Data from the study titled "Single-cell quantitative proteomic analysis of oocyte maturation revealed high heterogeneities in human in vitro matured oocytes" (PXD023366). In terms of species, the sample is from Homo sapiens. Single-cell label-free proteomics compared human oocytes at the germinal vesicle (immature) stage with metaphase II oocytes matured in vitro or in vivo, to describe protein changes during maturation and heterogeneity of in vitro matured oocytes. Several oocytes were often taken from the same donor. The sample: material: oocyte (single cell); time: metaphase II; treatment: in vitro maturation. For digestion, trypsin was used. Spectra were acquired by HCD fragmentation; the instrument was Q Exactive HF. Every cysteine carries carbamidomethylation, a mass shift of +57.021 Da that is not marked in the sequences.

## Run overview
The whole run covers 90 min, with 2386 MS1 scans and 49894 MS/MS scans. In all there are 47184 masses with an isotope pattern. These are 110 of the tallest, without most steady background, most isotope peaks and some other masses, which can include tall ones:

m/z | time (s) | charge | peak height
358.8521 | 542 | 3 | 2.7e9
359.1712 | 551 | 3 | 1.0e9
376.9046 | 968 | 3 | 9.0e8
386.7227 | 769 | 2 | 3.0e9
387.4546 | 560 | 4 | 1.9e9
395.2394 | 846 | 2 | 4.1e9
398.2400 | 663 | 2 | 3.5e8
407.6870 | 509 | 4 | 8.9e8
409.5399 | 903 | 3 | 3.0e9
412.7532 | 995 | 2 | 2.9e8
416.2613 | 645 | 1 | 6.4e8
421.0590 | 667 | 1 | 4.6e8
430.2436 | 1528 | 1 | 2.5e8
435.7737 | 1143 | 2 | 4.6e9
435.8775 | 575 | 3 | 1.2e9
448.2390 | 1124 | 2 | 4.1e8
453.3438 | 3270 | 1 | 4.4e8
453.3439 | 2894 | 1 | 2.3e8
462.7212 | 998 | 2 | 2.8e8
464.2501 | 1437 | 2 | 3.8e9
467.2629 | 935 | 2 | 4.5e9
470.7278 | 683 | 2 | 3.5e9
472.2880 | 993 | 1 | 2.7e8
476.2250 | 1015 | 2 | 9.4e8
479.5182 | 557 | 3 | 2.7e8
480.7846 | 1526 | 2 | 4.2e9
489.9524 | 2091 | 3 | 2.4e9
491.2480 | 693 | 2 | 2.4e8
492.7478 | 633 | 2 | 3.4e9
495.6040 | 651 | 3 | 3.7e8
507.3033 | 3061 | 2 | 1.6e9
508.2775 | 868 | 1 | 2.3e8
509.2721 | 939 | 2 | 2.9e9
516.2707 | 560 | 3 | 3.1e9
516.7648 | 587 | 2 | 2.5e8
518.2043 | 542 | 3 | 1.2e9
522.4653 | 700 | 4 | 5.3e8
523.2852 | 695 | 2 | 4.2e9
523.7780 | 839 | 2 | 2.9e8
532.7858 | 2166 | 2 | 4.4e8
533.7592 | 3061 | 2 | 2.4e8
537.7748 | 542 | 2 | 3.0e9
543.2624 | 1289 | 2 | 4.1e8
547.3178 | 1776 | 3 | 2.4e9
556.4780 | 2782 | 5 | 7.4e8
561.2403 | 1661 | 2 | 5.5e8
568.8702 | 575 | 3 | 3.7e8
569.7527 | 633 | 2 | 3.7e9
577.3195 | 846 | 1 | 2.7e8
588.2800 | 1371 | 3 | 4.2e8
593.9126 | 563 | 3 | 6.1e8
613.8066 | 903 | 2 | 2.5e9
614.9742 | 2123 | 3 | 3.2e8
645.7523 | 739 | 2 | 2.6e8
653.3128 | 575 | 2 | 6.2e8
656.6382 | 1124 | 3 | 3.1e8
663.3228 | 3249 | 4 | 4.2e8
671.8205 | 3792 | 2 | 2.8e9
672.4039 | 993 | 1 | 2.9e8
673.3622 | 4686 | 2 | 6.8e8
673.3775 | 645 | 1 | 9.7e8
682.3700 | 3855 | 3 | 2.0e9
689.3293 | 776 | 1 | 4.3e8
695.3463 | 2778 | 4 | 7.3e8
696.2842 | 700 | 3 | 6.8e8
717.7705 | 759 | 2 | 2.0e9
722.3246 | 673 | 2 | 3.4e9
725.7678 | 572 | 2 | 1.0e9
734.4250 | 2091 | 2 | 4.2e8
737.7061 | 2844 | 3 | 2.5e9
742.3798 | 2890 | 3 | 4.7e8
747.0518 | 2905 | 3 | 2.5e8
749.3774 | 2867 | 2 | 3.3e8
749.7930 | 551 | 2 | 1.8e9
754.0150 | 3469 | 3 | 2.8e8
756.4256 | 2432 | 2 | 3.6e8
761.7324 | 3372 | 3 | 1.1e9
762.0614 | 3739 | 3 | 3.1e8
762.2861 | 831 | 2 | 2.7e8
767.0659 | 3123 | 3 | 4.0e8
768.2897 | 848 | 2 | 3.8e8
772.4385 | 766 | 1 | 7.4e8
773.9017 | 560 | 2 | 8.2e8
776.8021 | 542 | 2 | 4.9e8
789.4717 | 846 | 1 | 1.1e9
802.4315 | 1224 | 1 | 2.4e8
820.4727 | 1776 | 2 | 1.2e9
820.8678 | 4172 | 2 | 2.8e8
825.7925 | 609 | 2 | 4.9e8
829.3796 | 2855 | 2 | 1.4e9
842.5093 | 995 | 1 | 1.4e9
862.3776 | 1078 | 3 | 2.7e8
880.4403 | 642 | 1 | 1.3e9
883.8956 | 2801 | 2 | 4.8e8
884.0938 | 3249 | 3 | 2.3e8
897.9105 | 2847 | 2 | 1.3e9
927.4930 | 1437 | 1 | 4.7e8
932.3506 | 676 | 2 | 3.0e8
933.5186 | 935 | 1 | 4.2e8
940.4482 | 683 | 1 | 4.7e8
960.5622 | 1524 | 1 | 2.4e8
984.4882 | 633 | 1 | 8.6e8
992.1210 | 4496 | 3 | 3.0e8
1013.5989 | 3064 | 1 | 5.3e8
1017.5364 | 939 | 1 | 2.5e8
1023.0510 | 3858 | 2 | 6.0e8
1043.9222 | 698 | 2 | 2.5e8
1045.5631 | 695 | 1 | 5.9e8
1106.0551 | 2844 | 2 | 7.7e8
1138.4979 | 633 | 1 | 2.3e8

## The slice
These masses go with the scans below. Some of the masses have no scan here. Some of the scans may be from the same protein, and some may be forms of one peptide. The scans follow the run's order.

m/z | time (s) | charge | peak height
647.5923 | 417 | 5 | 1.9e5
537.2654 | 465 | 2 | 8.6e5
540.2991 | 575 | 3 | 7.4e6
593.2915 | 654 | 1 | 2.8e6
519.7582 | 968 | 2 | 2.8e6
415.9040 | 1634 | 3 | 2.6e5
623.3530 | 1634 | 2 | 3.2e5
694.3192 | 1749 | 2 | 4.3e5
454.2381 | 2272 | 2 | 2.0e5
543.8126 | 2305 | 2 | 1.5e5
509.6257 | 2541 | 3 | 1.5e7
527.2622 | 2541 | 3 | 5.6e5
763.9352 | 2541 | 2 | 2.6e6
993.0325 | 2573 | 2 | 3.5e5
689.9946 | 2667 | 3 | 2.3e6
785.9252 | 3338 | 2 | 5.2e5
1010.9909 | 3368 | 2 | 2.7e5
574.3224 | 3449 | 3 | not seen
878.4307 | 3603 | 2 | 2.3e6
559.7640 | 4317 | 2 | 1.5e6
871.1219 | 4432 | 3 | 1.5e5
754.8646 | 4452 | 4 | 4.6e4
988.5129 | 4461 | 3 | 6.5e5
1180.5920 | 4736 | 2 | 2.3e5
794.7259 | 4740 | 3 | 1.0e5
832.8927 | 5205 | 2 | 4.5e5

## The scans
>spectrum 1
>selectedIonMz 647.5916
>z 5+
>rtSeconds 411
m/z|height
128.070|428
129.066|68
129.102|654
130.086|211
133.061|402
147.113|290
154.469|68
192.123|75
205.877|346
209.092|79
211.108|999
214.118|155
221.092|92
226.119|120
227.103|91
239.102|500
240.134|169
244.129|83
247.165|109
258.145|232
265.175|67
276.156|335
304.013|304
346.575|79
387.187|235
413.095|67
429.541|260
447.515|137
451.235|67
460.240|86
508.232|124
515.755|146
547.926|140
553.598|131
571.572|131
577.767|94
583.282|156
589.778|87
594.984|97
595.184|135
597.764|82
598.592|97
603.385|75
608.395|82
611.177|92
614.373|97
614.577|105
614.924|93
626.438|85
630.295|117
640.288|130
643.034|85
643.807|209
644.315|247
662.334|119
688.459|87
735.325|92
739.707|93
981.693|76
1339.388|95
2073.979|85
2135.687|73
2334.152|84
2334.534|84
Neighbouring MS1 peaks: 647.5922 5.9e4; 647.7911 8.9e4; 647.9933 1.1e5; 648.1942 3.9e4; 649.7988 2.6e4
Sequence: none found

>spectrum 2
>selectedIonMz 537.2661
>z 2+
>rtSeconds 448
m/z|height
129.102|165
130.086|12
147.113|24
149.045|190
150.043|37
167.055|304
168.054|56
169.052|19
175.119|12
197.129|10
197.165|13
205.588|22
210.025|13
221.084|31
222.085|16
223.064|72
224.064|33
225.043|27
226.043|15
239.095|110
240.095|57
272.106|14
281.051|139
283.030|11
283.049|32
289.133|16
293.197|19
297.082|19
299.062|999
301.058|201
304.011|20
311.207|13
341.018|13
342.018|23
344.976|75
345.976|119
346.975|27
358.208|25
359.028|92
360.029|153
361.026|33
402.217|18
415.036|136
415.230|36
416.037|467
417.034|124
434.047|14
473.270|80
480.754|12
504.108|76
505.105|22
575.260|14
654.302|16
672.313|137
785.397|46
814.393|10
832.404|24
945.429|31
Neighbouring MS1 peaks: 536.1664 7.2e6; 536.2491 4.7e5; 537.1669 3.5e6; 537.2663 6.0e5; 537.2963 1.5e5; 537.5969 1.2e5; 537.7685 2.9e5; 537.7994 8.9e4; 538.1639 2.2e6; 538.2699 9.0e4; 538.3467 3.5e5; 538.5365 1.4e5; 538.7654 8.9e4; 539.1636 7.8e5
Sequence: KCLPCGPGGK
Probability correct: 90%
Close rivals: none in contention
From: Oxytocin-neurophysin 1 (OXT, P01178)
Identified fragments:
y1	147.113
y4	358.208
y5	415.230
y6	575.260
y7	672.313
y8	785.397
y9	945.429
b2	289.133
b3	402.217
y1-H2O	129.102
y1-NH3	130.086
b2-NH3	272.106

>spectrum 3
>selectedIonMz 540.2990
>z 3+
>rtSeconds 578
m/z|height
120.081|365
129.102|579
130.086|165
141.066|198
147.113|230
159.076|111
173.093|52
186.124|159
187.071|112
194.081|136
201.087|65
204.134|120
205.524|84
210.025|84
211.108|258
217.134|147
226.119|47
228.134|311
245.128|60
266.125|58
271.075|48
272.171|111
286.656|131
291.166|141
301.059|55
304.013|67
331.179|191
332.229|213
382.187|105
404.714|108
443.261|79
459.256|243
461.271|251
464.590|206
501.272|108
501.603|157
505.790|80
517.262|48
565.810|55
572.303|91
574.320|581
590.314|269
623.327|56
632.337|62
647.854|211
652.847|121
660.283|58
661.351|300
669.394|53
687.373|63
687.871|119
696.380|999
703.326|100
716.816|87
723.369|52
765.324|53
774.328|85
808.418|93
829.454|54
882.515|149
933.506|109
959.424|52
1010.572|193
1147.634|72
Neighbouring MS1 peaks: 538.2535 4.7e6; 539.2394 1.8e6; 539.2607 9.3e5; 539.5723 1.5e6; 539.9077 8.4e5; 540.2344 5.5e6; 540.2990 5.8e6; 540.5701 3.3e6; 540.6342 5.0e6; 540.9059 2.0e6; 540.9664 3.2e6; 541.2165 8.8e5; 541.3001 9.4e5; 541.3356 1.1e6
Sequence: VQPFHQGRPLPASGK
Probability correct: 99%
Close rivals: none in contention
From: Actin-like protein 8 (ACTL8, Q9H568)
Identified fragments:
y1	147.113
y2	204.134
y3	291.166
y5	459.256
y7	669.394
y9	882.515
y10	1010.572
y10++	505.790
y11	1147.634
y11++	574.320
y12++	647.854
y13++	696.380
y13+++	464.590
b2	228.134
y1-H2O	129.102
y1-NH3	130.086
y2-H2O	186.124
y4-NH3++	173.093
y11-NH3++	565.810
y13-H2O++	687.373
y13-NH3++	687.871
b2-NH3	211.108
b10-NH3++	572.303
internal AS-H2O	141.066
internal AS	159.076
internal PF-CO	217.134
internal QP	226.119
internal PF	245.128
internal HQ	266.125
internal PFH	382.187
internal PFHQGR	723.369
imm. F	120.081

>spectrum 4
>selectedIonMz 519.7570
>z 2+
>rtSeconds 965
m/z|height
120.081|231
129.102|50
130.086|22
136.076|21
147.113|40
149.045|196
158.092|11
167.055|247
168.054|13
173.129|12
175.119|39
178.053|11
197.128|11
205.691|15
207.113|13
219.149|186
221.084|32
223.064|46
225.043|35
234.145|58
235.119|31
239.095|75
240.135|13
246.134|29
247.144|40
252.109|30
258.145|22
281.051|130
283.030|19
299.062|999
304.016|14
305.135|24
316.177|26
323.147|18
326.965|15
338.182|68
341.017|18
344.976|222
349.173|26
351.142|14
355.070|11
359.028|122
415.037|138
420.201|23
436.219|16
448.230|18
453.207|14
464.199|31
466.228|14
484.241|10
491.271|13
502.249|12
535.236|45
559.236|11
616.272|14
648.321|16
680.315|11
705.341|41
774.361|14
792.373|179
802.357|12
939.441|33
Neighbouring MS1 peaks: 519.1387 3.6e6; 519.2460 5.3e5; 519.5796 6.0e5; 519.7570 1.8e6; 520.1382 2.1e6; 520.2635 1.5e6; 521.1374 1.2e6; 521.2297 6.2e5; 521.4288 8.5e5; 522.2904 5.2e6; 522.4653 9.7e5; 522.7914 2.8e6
Sequence: VFSGLADDSK
Probability correct: 90%
Close rivals: none in contention
From: Zona pellucida sperm-binding protein 2 (ZP2, Q05996)
Identified fragments:
y1	147.113
y2	234.145
y3	349.173
y4	464.199
y5	535.236
y6	648.321
y7	705.341
y8	792.373
y9	939.441
b2	247.144
y1-H2O	129.102
y1-NH3	130.086
y8-H2O	774.361
a2	219.149
internal SGL-H2O	240.135
internal SGL	258.145
imm. F	120.081

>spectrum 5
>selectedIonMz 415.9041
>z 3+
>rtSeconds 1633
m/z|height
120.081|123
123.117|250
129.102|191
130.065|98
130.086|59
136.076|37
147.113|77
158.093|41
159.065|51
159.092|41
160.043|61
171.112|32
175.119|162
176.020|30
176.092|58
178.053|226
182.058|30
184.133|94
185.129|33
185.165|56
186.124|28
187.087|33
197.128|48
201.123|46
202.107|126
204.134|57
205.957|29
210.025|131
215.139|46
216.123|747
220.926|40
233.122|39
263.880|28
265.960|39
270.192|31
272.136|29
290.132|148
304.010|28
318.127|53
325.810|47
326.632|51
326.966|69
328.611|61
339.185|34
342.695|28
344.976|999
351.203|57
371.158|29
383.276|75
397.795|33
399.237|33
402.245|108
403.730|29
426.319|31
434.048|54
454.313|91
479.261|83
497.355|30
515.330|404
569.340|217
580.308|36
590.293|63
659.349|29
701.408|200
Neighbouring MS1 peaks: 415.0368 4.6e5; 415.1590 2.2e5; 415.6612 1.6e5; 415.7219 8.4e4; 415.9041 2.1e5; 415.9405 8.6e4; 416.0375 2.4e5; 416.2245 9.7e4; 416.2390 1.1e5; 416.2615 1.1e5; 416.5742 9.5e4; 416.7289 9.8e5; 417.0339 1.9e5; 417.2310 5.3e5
Sequence: RLLADPTGAFGK
Probability correct: 99%
Close rivals: none in contention
From: Peroxiredoxin-5, mitochondrial (PRDX5, P30044)
Identified fragments:
y1	147.113
y2	204.134
y3	351.203
y5	479.261
y6	580.308
y7++	339.185
b2	270.192
b3	383.276
b4	454.313
b5	569.340
y1-H2O	129.102
y1-NH3	130.086
y2-H2O	186.124
y7-H2O	659.349
b8-H2O++	403.730
a4	426.319
imm. F	120.081

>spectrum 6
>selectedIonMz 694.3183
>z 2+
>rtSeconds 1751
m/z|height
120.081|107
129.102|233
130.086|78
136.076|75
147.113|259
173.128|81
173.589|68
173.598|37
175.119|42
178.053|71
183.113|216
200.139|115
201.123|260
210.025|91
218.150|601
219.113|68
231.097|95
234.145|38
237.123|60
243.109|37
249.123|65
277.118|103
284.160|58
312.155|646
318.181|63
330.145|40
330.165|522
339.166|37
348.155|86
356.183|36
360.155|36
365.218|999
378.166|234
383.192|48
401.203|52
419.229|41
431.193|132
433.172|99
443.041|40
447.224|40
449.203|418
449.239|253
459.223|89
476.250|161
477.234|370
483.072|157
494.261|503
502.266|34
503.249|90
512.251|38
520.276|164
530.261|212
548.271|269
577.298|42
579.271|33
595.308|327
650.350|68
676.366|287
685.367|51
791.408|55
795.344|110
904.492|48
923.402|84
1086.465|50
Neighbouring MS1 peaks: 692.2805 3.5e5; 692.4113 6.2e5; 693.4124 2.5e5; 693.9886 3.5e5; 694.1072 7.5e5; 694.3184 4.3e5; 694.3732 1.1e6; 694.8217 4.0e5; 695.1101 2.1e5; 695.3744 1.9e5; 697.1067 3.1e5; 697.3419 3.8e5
Sequence: LSTYQSEWMSR
Probability correct: 90%
Close rivals: none in contention
From: Actin-like protein 8 (ACTL8, Q9H568)
Identified fragments:
y1	175.119
y4	579.271
y6	795.344
y7	923.402
y8	1086.465
b2	201.123
b2-H2O	183.113
b3-H2O	284.160
b4-H2O	447.224
a2	173.128
imm. Y	136.076

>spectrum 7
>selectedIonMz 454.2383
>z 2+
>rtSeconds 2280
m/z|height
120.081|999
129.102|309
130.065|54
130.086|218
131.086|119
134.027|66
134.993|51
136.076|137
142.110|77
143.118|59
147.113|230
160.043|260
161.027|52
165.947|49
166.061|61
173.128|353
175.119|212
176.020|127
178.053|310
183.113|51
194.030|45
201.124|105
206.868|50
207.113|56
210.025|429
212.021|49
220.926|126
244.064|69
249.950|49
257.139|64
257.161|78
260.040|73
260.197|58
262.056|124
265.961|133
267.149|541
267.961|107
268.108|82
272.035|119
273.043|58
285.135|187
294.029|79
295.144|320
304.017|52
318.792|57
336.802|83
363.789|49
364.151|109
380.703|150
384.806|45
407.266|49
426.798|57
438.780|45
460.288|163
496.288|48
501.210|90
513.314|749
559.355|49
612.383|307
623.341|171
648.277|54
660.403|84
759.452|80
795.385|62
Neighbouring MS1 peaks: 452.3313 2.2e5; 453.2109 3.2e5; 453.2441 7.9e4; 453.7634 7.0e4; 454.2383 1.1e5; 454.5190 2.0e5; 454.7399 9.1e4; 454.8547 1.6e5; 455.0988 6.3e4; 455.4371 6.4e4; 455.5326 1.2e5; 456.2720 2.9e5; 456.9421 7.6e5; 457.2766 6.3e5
Sequence: DTFHFLK
Probability correct: 90%
Close rivals: none in contention
From: Urokinase plasminogen activator surface receptor (PLAUR, Q03405) (or a close relative)
Identified fragments:
y1	147.113
y2	260.197
y3	407.266
b3	364.151
b4	501.210
b5	648.277
y1-H2O	129.102
y1-NH3	130.086
imm. F	120.081

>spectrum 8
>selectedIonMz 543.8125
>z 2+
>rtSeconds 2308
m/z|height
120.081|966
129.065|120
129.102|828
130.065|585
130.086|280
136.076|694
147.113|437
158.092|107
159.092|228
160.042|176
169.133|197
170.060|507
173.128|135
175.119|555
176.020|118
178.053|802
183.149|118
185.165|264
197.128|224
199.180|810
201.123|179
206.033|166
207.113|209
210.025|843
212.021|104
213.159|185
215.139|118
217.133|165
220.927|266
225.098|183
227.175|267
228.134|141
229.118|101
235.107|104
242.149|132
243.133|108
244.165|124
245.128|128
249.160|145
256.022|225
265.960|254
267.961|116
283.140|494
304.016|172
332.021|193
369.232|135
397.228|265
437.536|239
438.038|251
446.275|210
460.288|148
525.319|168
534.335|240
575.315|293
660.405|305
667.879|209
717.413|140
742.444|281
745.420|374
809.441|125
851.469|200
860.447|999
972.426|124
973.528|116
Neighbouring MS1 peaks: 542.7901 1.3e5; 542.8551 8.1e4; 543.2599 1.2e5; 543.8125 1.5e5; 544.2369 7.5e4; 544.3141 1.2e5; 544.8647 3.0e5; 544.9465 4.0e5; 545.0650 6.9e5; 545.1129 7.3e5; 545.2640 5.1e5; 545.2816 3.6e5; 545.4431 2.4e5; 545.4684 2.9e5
Sequence: LLDGLEVTAR
Probability correct: 99%
Close rivals: none in contention
From: Striatin-interacting protein 1 (STRIP1, Q5VSL9)
Identified fragments:
y1	175.119
y4	446.275
y5	575.315
y7	745.420
y8	860.447
y9	973.528
b2	227.175
y1-NH3	158.092
a2	199.180

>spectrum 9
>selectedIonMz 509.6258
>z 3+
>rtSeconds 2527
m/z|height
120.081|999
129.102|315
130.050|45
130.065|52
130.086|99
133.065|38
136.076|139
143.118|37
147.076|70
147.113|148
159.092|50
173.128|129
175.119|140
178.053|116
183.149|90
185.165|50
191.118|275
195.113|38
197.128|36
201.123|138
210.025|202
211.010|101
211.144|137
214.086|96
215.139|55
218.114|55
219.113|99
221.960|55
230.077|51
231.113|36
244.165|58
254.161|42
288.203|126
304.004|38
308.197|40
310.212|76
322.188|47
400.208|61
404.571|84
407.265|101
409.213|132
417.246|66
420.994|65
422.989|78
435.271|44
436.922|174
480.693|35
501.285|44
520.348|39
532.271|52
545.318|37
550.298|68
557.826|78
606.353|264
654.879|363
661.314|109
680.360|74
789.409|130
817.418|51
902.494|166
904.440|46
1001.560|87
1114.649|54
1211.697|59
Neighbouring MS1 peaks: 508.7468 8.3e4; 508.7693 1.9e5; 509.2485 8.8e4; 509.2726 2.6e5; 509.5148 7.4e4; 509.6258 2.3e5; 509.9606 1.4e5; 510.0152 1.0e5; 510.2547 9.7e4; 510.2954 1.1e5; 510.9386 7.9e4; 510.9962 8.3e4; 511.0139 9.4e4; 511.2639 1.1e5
Sequence: FAPPLVIKEDELR
Probability correct: 99%
Close rivals: none in contention
From: Ornithine aminotransferase, mitochondrial (OAT, P04181)
Identified fragments:
y1	175.119
y2	288.203
y3	417.246
y4	532.271
y5	661.314
y6	789.409
y7	902.494
y8	1001.560
y8++	501.285
y9	1114.649
y9++	557.826
y10	1211.697
y10++	606.353
y10+++	404.571
y11++	654.879
y11+++	436.922
b2	219.113
a2	191.118
internal PL-CO	183.149
internal PP	195.113
internal PL	211.144
internal PPL	308.197
internal PLV	310.212
internal PPLV	407.265
internal PPLVI	520.348
imm. F	120.081

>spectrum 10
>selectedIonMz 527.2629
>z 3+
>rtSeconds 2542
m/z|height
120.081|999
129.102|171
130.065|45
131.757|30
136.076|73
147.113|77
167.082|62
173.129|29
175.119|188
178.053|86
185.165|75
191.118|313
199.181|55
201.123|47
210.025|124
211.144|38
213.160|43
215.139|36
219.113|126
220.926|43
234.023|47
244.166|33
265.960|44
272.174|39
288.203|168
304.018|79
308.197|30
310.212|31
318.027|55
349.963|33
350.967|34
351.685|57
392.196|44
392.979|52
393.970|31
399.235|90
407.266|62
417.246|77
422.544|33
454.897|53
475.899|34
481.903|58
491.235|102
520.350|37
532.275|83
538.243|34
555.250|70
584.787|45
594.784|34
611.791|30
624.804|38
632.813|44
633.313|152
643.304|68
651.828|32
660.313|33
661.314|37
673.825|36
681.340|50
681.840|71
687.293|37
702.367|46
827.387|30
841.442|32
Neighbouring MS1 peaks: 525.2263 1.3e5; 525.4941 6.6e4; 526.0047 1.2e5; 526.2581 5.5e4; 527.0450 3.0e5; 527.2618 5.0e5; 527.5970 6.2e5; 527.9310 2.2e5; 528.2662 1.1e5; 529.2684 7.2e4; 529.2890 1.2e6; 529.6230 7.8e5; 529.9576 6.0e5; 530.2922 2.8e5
Relative to scan 9, the neutral mass is about 52.91 Da heavier. Recurring here: that scan's b2, y1, y2, y3 and y4. Moved by the same mass, divided by the ion's charge: that scan's y10++ to 632.813, y11++ to 681.340.
Sequence: FAPPLVIKEDELR plus an iron(III) ion in place of three protons (+52.911 Da), site not determined
Probability correct: 90%
Close rivals: none in contention
From: Ornithine aminotransferase, mitochondrial (OAT, P04181)
Identified fragments:
y1	175.119
y2	288.203
y3	417.246
y4	532.275
y10++	632.813
y11++	681.340
b2	219.113
y3-H2O	399.235
a2	191.118
internal LV-CO	185.165
internal PL	211.144
internal LV	213.160
internal PPL	308.197
internal PLV	310.212
internal PPLV	407.266
internal PPLVI	520.350
imm. F	120.081
y11++ iso1	681.840

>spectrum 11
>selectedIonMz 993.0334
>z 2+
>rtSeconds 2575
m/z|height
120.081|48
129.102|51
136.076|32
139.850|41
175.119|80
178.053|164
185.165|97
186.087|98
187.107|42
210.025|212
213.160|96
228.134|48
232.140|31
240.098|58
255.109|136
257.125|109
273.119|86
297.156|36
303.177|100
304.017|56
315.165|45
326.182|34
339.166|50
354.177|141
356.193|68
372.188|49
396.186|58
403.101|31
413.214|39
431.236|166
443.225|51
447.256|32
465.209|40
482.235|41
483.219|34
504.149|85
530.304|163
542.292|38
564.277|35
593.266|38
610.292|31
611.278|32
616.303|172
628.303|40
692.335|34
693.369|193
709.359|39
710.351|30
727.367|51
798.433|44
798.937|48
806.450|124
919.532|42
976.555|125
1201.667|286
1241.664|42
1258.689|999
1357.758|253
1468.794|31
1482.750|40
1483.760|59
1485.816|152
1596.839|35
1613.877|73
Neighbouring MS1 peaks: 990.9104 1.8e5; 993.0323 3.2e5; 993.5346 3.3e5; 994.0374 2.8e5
Sequence: GQSVQQVGPQGLLYVQQR
Probability correct: 99%
Close rivals: none in contention
From: Protein N-terminal asparagine amidohydrolase (NTAN1, Q96AB6)
Identified fragments:
y1	175.119
y2	303.177
y3	431.236
y4	530.304
y5	693.369
y6	806.450
y7	919.532
y8	976.555
y10	1201.667
y11	1258.689
y12	1357.758
y13	1485.816
y14	1613.877
b2	186.087
b3	273.119
b4	372.188
b6	628.303
b7	727.367
y11-NH3	1241.664
y13-NH3	1468.794
y14-NH3	1596.839
b3-H2O	255.109
b4-H2O	354.177
b5-H2O	482.235
b5-NH3	483.219
b6-H2O	610.292
b6-NH3	611.278
b7-H2O	709.359
b7-NH3	710.351
internal SV	187.107
internal VQ	228.134
internal QQ	257.125
internal QSV-H2O	297.156
internal QSV	315.165
internal VQQ	356.193
internal QQVG	413.214
internal QSVQ	443.225
imm. Y	136.076

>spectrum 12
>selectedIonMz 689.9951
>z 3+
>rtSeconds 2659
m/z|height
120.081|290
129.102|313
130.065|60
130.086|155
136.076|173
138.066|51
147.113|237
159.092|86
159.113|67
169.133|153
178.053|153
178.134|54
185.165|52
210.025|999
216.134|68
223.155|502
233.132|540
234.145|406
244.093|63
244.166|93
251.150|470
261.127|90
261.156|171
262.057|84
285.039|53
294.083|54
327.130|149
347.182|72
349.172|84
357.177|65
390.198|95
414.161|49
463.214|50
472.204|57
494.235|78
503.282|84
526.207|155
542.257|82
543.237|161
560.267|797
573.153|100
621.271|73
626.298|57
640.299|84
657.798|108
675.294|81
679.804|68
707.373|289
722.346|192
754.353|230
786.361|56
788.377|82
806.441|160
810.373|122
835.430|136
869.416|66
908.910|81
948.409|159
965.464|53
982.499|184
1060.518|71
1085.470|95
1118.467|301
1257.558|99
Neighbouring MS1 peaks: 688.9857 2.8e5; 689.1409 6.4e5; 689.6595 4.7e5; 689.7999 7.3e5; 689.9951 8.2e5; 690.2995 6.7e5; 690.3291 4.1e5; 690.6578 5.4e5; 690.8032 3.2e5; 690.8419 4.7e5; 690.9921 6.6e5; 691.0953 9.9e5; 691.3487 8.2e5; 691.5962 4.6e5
Sequence: unidentified

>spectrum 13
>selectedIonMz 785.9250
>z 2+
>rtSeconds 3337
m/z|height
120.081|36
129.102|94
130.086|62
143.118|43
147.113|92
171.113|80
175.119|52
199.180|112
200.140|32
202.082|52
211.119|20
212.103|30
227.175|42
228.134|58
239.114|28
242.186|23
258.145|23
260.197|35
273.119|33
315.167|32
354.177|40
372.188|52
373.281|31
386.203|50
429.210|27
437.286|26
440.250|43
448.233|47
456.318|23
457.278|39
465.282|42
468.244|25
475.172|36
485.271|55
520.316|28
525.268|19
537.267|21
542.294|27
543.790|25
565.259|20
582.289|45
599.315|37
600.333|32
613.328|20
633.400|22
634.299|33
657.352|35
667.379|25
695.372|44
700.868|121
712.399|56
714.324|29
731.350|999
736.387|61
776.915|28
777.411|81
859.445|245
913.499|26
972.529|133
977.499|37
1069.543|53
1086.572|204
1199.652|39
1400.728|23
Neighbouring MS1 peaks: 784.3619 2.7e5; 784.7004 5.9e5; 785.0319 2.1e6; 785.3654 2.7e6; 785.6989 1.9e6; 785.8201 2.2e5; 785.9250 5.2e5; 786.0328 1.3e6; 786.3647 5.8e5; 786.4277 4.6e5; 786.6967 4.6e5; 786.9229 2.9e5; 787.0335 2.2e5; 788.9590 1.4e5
Sequence: VASNLNLKPGECLR
Probability correct: 99%
Close rivals: none in contention
From: Galectin-1 (LGALS1, P09382)
Identified fragments:
y1	175.119
y3	448.233
y5	634.299
y6	731.350
y7	859.445
y8	972.529
y9	1086.572
y9++	543.790
y10	1199.652
y10++	600.333
y11++	657.352
y12	1400.728
y12++	700.868
y13++	736.387
b2	171.113
b3	258.145
b4	372.188
b5	485.271
b6	599.315
b7	712.399
y6-NH3	714.324
y9-NH3	1069.543
b4-H2O	354.177
b5-NH3	468.244
b6-NH3	582.289
b7-NH3	695.372
a2	143.118
a5	457.278
p-H2O++	776.915
p-NH3++	777.411
internal NL-CO	200.140
internal SN	202.082
internal NL	228.134
internal LK	242.186
internal ASN	273.119
internal SNL	315.167
internal ASNL	386.203
internal SNLN	429.210

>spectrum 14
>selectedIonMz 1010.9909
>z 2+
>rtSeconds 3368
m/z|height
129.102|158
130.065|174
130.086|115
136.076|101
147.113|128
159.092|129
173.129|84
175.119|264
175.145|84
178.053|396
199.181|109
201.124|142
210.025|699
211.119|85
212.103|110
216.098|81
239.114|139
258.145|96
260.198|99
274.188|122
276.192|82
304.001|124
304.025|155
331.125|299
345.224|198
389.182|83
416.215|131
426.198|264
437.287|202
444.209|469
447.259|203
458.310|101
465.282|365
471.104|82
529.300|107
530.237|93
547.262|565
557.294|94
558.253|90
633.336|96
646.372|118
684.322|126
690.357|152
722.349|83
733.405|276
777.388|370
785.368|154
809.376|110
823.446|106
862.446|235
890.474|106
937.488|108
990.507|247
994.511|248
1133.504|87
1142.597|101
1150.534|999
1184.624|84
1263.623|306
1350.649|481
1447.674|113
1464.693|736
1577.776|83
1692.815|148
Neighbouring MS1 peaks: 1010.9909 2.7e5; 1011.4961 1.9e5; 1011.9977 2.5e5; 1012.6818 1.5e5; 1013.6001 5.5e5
Sequence: ISGADINSICQESGMLAVR
Probability correct: 99%
Close rivals: none in contention
From: 26S proteasome regulatory subunit 6B (PSMC4, P43686)
Identified fragments:
y1	175.119
y2	274.188
y3	345.224
y4	458.310
y6	646.372
y7	733.405
y8	862.446
y9	990.507
y10	1150.534
y11	1263.623
y12	1350.649
y13	1464.693
y14	1577.776
y15	1692.815
b2	201.124
b3	258.145
b5	444.209
b6	557.294
y10-NH3	1133.504
y13-NH3	1447.674
b5-H2O	426.198
a2	173.129
a5	416.215
a6	529.300
internal SGA	216.098
internal SGAD	331.125

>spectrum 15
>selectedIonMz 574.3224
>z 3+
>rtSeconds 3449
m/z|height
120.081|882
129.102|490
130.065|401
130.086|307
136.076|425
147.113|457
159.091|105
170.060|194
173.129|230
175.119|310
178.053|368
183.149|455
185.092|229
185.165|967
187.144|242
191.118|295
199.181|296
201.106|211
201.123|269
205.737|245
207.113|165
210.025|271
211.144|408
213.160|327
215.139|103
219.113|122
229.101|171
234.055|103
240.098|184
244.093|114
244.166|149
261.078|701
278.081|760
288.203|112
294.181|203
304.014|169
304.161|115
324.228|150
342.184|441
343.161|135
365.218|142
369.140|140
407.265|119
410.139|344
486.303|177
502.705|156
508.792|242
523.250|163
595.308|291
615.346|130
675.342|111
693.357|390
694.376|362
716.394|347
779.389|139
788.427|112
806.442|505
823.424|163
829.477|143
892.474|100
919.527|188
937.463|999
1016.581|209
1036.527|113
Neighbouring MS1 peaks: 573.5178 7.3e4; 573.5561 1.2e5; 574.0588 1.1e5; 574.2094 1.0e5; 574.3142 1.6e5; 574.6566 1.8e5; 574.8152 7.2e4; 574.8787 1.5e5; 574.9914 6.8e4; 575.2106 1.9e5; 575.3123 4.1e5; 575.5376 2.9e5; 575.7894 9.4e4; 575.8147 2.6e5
Sequence: EQEVPPVIITETPLR
Probability correct: 90%
Close rivals: none in contention
From: Actin-like protein 8 (ACTL8, Q9H568)
Identified fragments:
y1	175.119
y2	288.203
y4	486.303
y5	615.346
y6	716.394
y7	829.477
b7	779.389
b8	892.474
b2-H2O	240.098
b3-H2O	369.140

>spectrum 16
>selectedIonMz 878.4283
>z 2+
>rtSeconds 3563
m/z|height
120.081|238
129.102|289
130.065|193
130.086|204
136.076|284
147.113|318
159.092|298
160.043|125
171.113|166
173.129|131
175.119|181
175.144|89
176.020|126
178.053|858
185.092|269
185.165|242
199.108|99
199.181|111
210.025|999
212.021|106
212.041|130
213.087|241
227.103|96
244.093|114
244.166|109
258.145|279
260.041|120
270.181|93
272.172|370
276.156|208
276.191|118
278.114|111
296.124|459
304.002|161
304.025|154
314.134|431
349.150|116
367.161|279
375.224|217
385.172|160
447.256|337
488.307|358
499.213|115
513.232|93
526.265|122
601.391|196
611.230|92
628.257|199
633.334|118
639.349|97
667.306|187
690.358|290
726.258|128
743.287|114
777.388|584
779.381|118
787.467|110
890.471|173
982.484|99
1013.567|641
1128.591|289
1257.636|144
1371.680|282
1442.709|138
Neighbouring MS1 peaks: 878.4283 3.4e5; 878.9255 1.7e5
Sequence: DPTANEDPEWILVEK
Probability correct: 99%
Close rivals: none in contention
From: Reticulocalbin-2 (RCN2, Q14257)
Identified fragments:
y1	147.113
y2	276.156
y3	375.224
y4	488.307
y5	601.391
y6	787.467
y8	1013.567
y9	1128.591
y10	1257.636
y11	1371.680
y12	1442.709
b2	213.087
b3	314.134
b4	385.172
b5	499.213
b6	628.257
b7	743.287
y1-H2O	129.102
y1-NH3	130.086
y2-H2O	258.145
b3-H2O	296.124
b4-H2O	367.161
b6-NH3	611.230
b7-NH3	726.258
a2	185.092
internal PT-CO	171.113
internal PT	199.108
internal PE	227.103
internal NE	244.093
internal PTANE	513.232
internal PEWI	526.265
internal PEWIL	639.349
imm. W	159.092

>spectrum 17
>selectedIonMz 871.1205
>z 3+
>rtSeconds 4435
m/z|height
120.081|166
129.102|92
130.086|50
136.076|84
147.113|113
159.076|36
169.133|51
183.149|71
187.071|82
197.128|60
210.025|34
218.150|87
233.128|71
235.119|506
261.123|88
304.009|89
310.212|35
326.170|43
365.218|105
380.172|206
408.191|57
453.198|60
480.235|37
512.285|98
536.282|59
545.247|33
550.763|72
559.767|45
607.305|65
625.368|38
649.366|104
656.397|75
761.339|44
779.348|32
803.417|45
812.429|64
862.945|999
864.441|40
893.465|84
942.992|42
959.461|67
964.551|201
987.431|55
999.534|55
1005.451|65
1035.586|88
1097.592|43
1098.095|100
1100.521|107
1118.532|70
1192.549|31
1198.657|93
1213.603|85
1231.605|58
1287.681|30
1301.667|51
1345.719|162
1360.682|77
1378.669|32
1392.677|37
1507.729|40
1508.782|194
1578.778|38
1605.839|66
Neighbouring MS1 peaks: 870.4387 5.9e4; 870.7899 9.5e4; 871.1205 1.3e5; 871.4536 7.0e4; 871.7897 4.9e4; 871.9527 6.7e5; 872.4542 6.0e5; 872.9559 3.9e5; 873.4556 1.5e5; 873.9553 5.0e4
Sequence: GEETPVIVGSALCALEGRDPELGLK isolated at M+1
Probability correct: 85%
Close rivals: anything else (15%)
From: Elongation factor Tu, mitochondrial (TUFM, P49411)
Identified fragments:
y1	147.113
y6	656.397
y12++	649.366
y17++	893.465
y18++	942.992
y19++	999.534
y21++	1097.592
b2	187.071
y1-H2O	129.102
y1-NH3	130.086
y15-H2O++	812.429
b9-H2O	864.441
a2	159.076
y21++ iso1	1098.095

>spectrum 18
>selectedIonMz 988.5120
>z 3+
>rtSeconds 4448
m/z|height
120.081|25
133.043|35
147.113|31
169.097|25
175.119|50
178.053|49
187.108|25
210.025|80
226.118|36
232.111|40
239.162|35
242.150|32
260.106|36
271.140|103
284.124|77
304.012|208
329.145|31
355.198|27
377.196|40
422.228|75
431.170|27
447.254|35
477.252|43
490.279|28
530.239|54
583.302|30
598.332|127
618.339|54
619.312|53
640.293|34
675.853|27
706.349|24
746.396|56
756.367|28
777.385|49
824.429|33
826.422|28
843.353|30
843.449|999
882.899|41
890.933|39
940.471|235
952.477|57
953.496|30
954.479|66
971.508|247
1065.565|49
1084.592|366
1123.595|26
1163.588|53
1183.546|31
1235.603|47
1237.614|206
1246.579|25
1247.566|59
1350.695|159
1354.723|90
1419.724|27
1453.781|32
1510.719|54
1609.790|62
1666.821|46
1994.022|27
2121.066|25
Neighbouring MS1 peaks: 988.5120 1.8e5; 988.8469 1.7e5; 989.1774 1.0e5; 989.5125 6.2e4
Sequence: DVNLRPEQLGDICVGNVLQPGAGAIMAR
Probability correct: 99%
Close rivals: none in contention
From: 3-ketoacyl-CoA thiolase, peroxisomal (ACAA1, P09110)
Identified fragments:
y1	175.119
y3	377.196
y4	490.279
y6	618.339
y8	746.396
y9	843.449
y9++	422.228
y10	971.508
y11	1084.592
y14	1354.723
y15	1453.781
b3	329.145
b5	598.332
b7	824.429
b8	952.477
b9	1065.565
b11	1237.614
b11++	619.312
b12	1350.695
b12++	675.853
b13	1510.719
b14	1609.790
b15	1666.821
b16++	890.933
b17++	940.471
b19	2121.066
y9-NH3	826.422
y10-NH3	954.479
y20-H2O	1994.022
a2	187.108
internal QP	226.118
internal CV-CO	232.111
internal QL	242.150
internal CV	260.106
internal VGN	271.140
internal CVGN	431.170
internal PEQLGD	640.293
imm. C(cam)	133.043

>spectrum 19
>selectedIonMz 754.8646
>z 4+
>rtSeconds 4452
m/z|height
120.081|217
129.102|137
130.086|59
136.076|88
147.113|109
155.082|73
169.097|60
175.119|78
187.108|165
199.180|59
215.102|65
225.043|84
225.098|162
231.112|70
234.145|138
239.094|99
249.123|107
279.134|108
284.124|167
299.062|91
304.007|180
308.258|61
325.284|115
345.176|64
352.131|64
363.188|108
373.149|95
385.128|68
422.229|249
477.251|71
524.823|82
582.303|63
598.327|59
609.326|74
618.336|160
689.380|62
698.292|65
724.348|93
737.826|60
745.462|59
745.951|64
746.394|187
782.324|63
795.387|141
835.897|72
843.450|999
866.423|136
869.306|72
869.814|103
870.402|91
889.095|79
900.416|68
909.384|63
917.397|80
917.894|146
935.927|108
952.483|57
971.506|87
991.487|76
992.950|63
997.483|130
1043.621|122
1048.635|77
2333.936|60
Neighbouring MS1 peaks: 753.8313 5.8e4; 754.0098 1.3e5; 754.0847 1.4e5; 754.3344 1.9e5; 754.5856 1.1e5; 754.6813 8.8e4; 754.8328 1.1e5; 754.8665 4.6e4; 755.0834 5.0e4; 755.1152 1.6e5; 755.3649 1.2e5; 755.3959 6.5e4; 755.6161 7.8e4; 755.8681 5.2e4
Sequence: DVNLRPEQLGDICVGNVLQPGAGAIMAR and an iron(III) ion in place of three protons (+52.911 Da), position not fixed by the fragments
Probability correct: 40%
Close rivals: anything else (60%)
From: 3-ketoacyl-CoA thiolase, peroxisomal (ACAA1, P09110), if the peptide is right
Identified fragments:
y1	175.119
y6	618.336
y7	689.380
y8	746.394
y9	843.450
y9++	422.229
y10	971.506
b2	215.102
b5	598.327
b8	952.483
b13++	782.324
b16++	917.397
a2	187.108
b16++ iso1	917.894

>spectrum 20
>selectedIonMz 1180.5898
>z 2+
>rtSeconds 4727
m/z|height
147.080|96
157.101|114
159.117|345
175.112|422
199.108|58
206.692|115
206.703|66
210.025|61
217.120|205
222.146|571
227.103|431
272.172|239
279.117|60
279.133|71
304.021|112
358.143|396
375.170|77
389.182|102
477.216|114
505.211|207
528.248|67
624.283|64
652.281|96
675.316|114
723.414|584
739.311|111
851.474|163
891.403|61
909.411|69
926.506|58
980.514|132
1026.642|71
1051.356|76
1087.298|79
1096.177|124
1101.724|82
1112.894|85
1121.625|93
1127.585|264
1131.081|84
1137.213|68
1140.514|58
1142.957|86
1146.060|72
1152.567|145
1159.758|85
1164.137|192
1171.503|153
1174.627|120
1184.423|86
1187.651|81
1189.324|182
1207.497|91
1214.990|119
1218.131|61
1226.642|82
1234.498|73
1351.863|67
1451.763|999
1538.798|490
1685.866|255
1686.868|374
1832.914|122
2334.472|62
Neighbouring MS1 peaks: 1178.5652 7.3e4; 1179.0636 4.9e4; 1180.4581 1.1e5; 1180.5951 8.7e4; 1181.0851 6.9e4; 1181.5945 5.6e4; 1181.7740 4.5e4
Sequence: VAPEMFFSPQVFEQPGPSIPR
Probability correct: 99%
Close rivals: none in contention
From: Actin-like protein 8 (ACTL8, Q9H568)
Identified fragments:
y2	272.172
y7	723.414
y8	851.474
y9	980.514
y10	1127.585
y11	1226.642
y13	1451.763
y14	1538.798
y15	1685.866
y16	1832.914
b5	528.248
b6	675.316
b8	909.411
b8-H2O	891.403
internal PEM	358.143
internal PEMF	505.211
internal PEMFF	652.281
internal PEMFFS	739.311
y15 iso1	1686.868

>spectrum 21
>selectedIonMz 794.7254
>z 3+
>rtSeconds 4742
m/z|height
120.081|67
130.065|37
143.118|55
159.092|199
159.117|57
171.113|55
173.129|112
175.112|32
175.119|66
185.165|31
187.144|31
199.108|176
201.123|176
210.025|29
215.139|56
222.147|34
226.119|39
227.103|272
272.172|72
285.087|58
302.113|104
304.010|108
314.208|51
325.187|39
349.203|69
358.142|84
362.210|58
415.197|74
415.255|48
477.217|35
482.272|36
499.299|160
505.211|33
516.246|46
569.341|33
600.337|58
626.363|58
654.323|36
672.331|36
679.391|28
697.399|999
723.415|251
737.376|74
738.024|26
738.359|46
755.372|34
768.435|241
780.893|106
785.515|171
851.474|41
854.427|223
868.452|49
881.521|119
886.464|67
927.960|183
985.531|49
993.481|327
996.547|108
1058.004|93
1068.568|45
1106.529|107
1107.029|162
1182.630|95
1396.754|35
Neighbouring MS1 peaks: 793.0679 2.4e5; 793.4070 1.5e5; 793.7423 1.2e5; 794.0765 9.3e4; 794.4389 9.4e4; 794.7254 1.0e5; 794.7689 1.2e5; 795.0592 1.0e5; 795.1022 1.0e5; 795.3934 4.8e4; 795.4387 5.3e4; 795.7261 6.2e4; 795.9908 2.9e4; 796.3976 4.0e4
Against scan 20, the neutral mass is about 21.99 Da heavier. The peaks in common include scan 20's y2, y7 and y8.
Sequence: VAPEMFFSPQVFEQPGPSIPR with a sodium ion in place of a proton (+21.982 Da) (unlocalised)
Probability correct: 90%
Close rivals: none in contention
From: Actin-like protein 8 (ACTL8, Q9H568)
Identified fragments:
y1	175.119
y2	272.172
y5	569.341
y6	626.363
y7	723.415
y7++	362.210
y8	851.474
y13++	737.376
y14++	780.893
y15++	854.427
y16++	927.960
y17++	993.481
y18++	1058.004
y19++	1106.529
y19+++	738.024
b2	171.113
a2	143.118
internal PQV	325.187
internal PEM	358.142
internal PEMF	505.211
imm. F	120.081
y19+++ iso1	738.359
y19++ iso1	1107.029

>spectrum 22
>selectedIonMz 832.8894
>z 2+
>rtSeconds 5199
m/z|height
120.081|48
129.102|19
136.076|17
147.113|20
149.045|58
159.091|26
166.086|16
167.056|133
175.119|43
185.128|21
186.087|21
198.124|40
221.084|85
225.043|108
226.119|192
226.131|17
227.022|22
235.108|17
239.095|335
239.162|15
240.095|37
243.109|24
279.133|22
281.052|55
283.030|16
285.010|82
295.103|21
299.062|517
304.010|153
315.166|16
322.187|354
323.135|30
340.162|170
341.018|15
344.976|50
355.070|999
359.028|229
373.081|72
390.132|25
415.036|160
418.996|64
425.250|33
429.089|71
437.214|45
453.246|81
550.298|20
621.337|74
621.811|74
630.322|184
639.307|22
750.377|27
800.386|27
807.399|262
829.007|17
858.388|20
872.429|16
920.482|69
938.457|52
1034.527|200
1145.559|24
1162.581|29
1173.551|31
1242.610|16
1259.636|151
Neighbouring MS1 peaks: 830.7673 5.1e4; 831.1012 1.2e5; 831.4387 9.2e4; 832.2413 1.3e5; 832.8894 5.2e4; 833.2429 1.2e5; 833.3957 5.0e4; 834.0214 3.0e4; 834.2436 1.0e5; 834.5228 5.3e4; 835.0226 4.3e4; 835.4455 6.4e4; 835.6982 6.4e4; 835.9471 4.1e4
Sequence: no confident match

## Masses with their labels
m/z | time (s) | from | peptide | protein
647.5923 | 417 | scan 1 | unassigned | -
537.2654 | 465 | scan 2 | KCLPCGPGGK | OXT
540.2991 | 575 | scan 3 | VQPFHQGRPLPASGK | ACTL8
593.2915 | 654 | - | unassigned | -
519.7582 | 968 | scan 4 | VFSGLADDSK | ZP2
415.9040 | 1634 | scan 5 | RLLADPTGAFGK | PRDX5
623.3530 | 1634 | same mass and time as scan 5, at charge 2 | RLLADPTGAFGK | PRDX5
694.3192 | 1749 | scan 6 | LSTYQSEWMSR | ACTL8
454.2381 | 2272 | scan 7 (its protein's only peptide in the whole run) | DTFHFLK | PLAUR (or a close relative) (rests on one peptide)
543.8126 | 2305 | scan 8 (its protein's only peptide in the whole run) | LLDGLEVTAR | STRIP1 (rests on one peptide)
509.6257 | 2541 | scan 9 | FAPPLVIKEDELR | OAT
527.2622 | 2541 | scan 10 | FAPPLVIKEDELR with an iron(III) ion in place of three protons (+52.911 Da); the site is not settled | OAT
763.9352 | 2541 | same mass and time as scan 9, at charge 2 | FAPPLVIKEDELR | OAT
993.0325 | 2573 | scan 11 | GQSVQQVGPQGLLYVQQR | NTAN1
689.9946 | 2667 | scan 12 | unassigned | -
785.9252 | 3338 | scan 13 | VASNLNLKPGECLR | LGALS1
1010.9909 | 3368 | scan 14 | ISGADINSICQESGMLAVR | PSMC4
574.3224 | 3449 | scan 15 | EQEVPPVIITETPLR | ACTL8
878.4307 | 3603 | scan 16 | DPTANEDPEWILVEK | RCN2
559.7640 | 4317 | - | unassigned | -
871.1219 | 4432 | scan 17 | GEETPVIVGSALCALEGRDPELGLK isolated at M+1 | TUFM
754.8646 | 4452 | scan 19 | DVNLRPEQLGDICVGNVLQPGAGAIMAR + an iron(III) ion in place of three protons (+52.911 Da) (site open) (only a guess) | ACAA1, if the peptide is right
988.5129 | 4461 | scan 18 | DVNLRPEQLGDICVGNVLQPGAGAIMAR | ACAA1
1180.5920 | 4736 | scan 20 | VAPEMFFSPQVFEQPGPSIPR | ACTL8
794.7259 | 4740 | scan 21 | VAPEMFFSPQVFEQPGPSIPR plus a sodium ion in place of a proton (+21.982 Da), site not determined | ACTL8
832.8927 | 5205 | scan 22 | unassigned | -

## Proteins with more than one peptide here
- Scans 3, 6, 15, 20 and 21: 4 peptides of Actin-like protein 8 (ACTL8, Q9H568). These scans cover residues 92-106, 157-171, 254-274 and 347-357 of its 366 residues.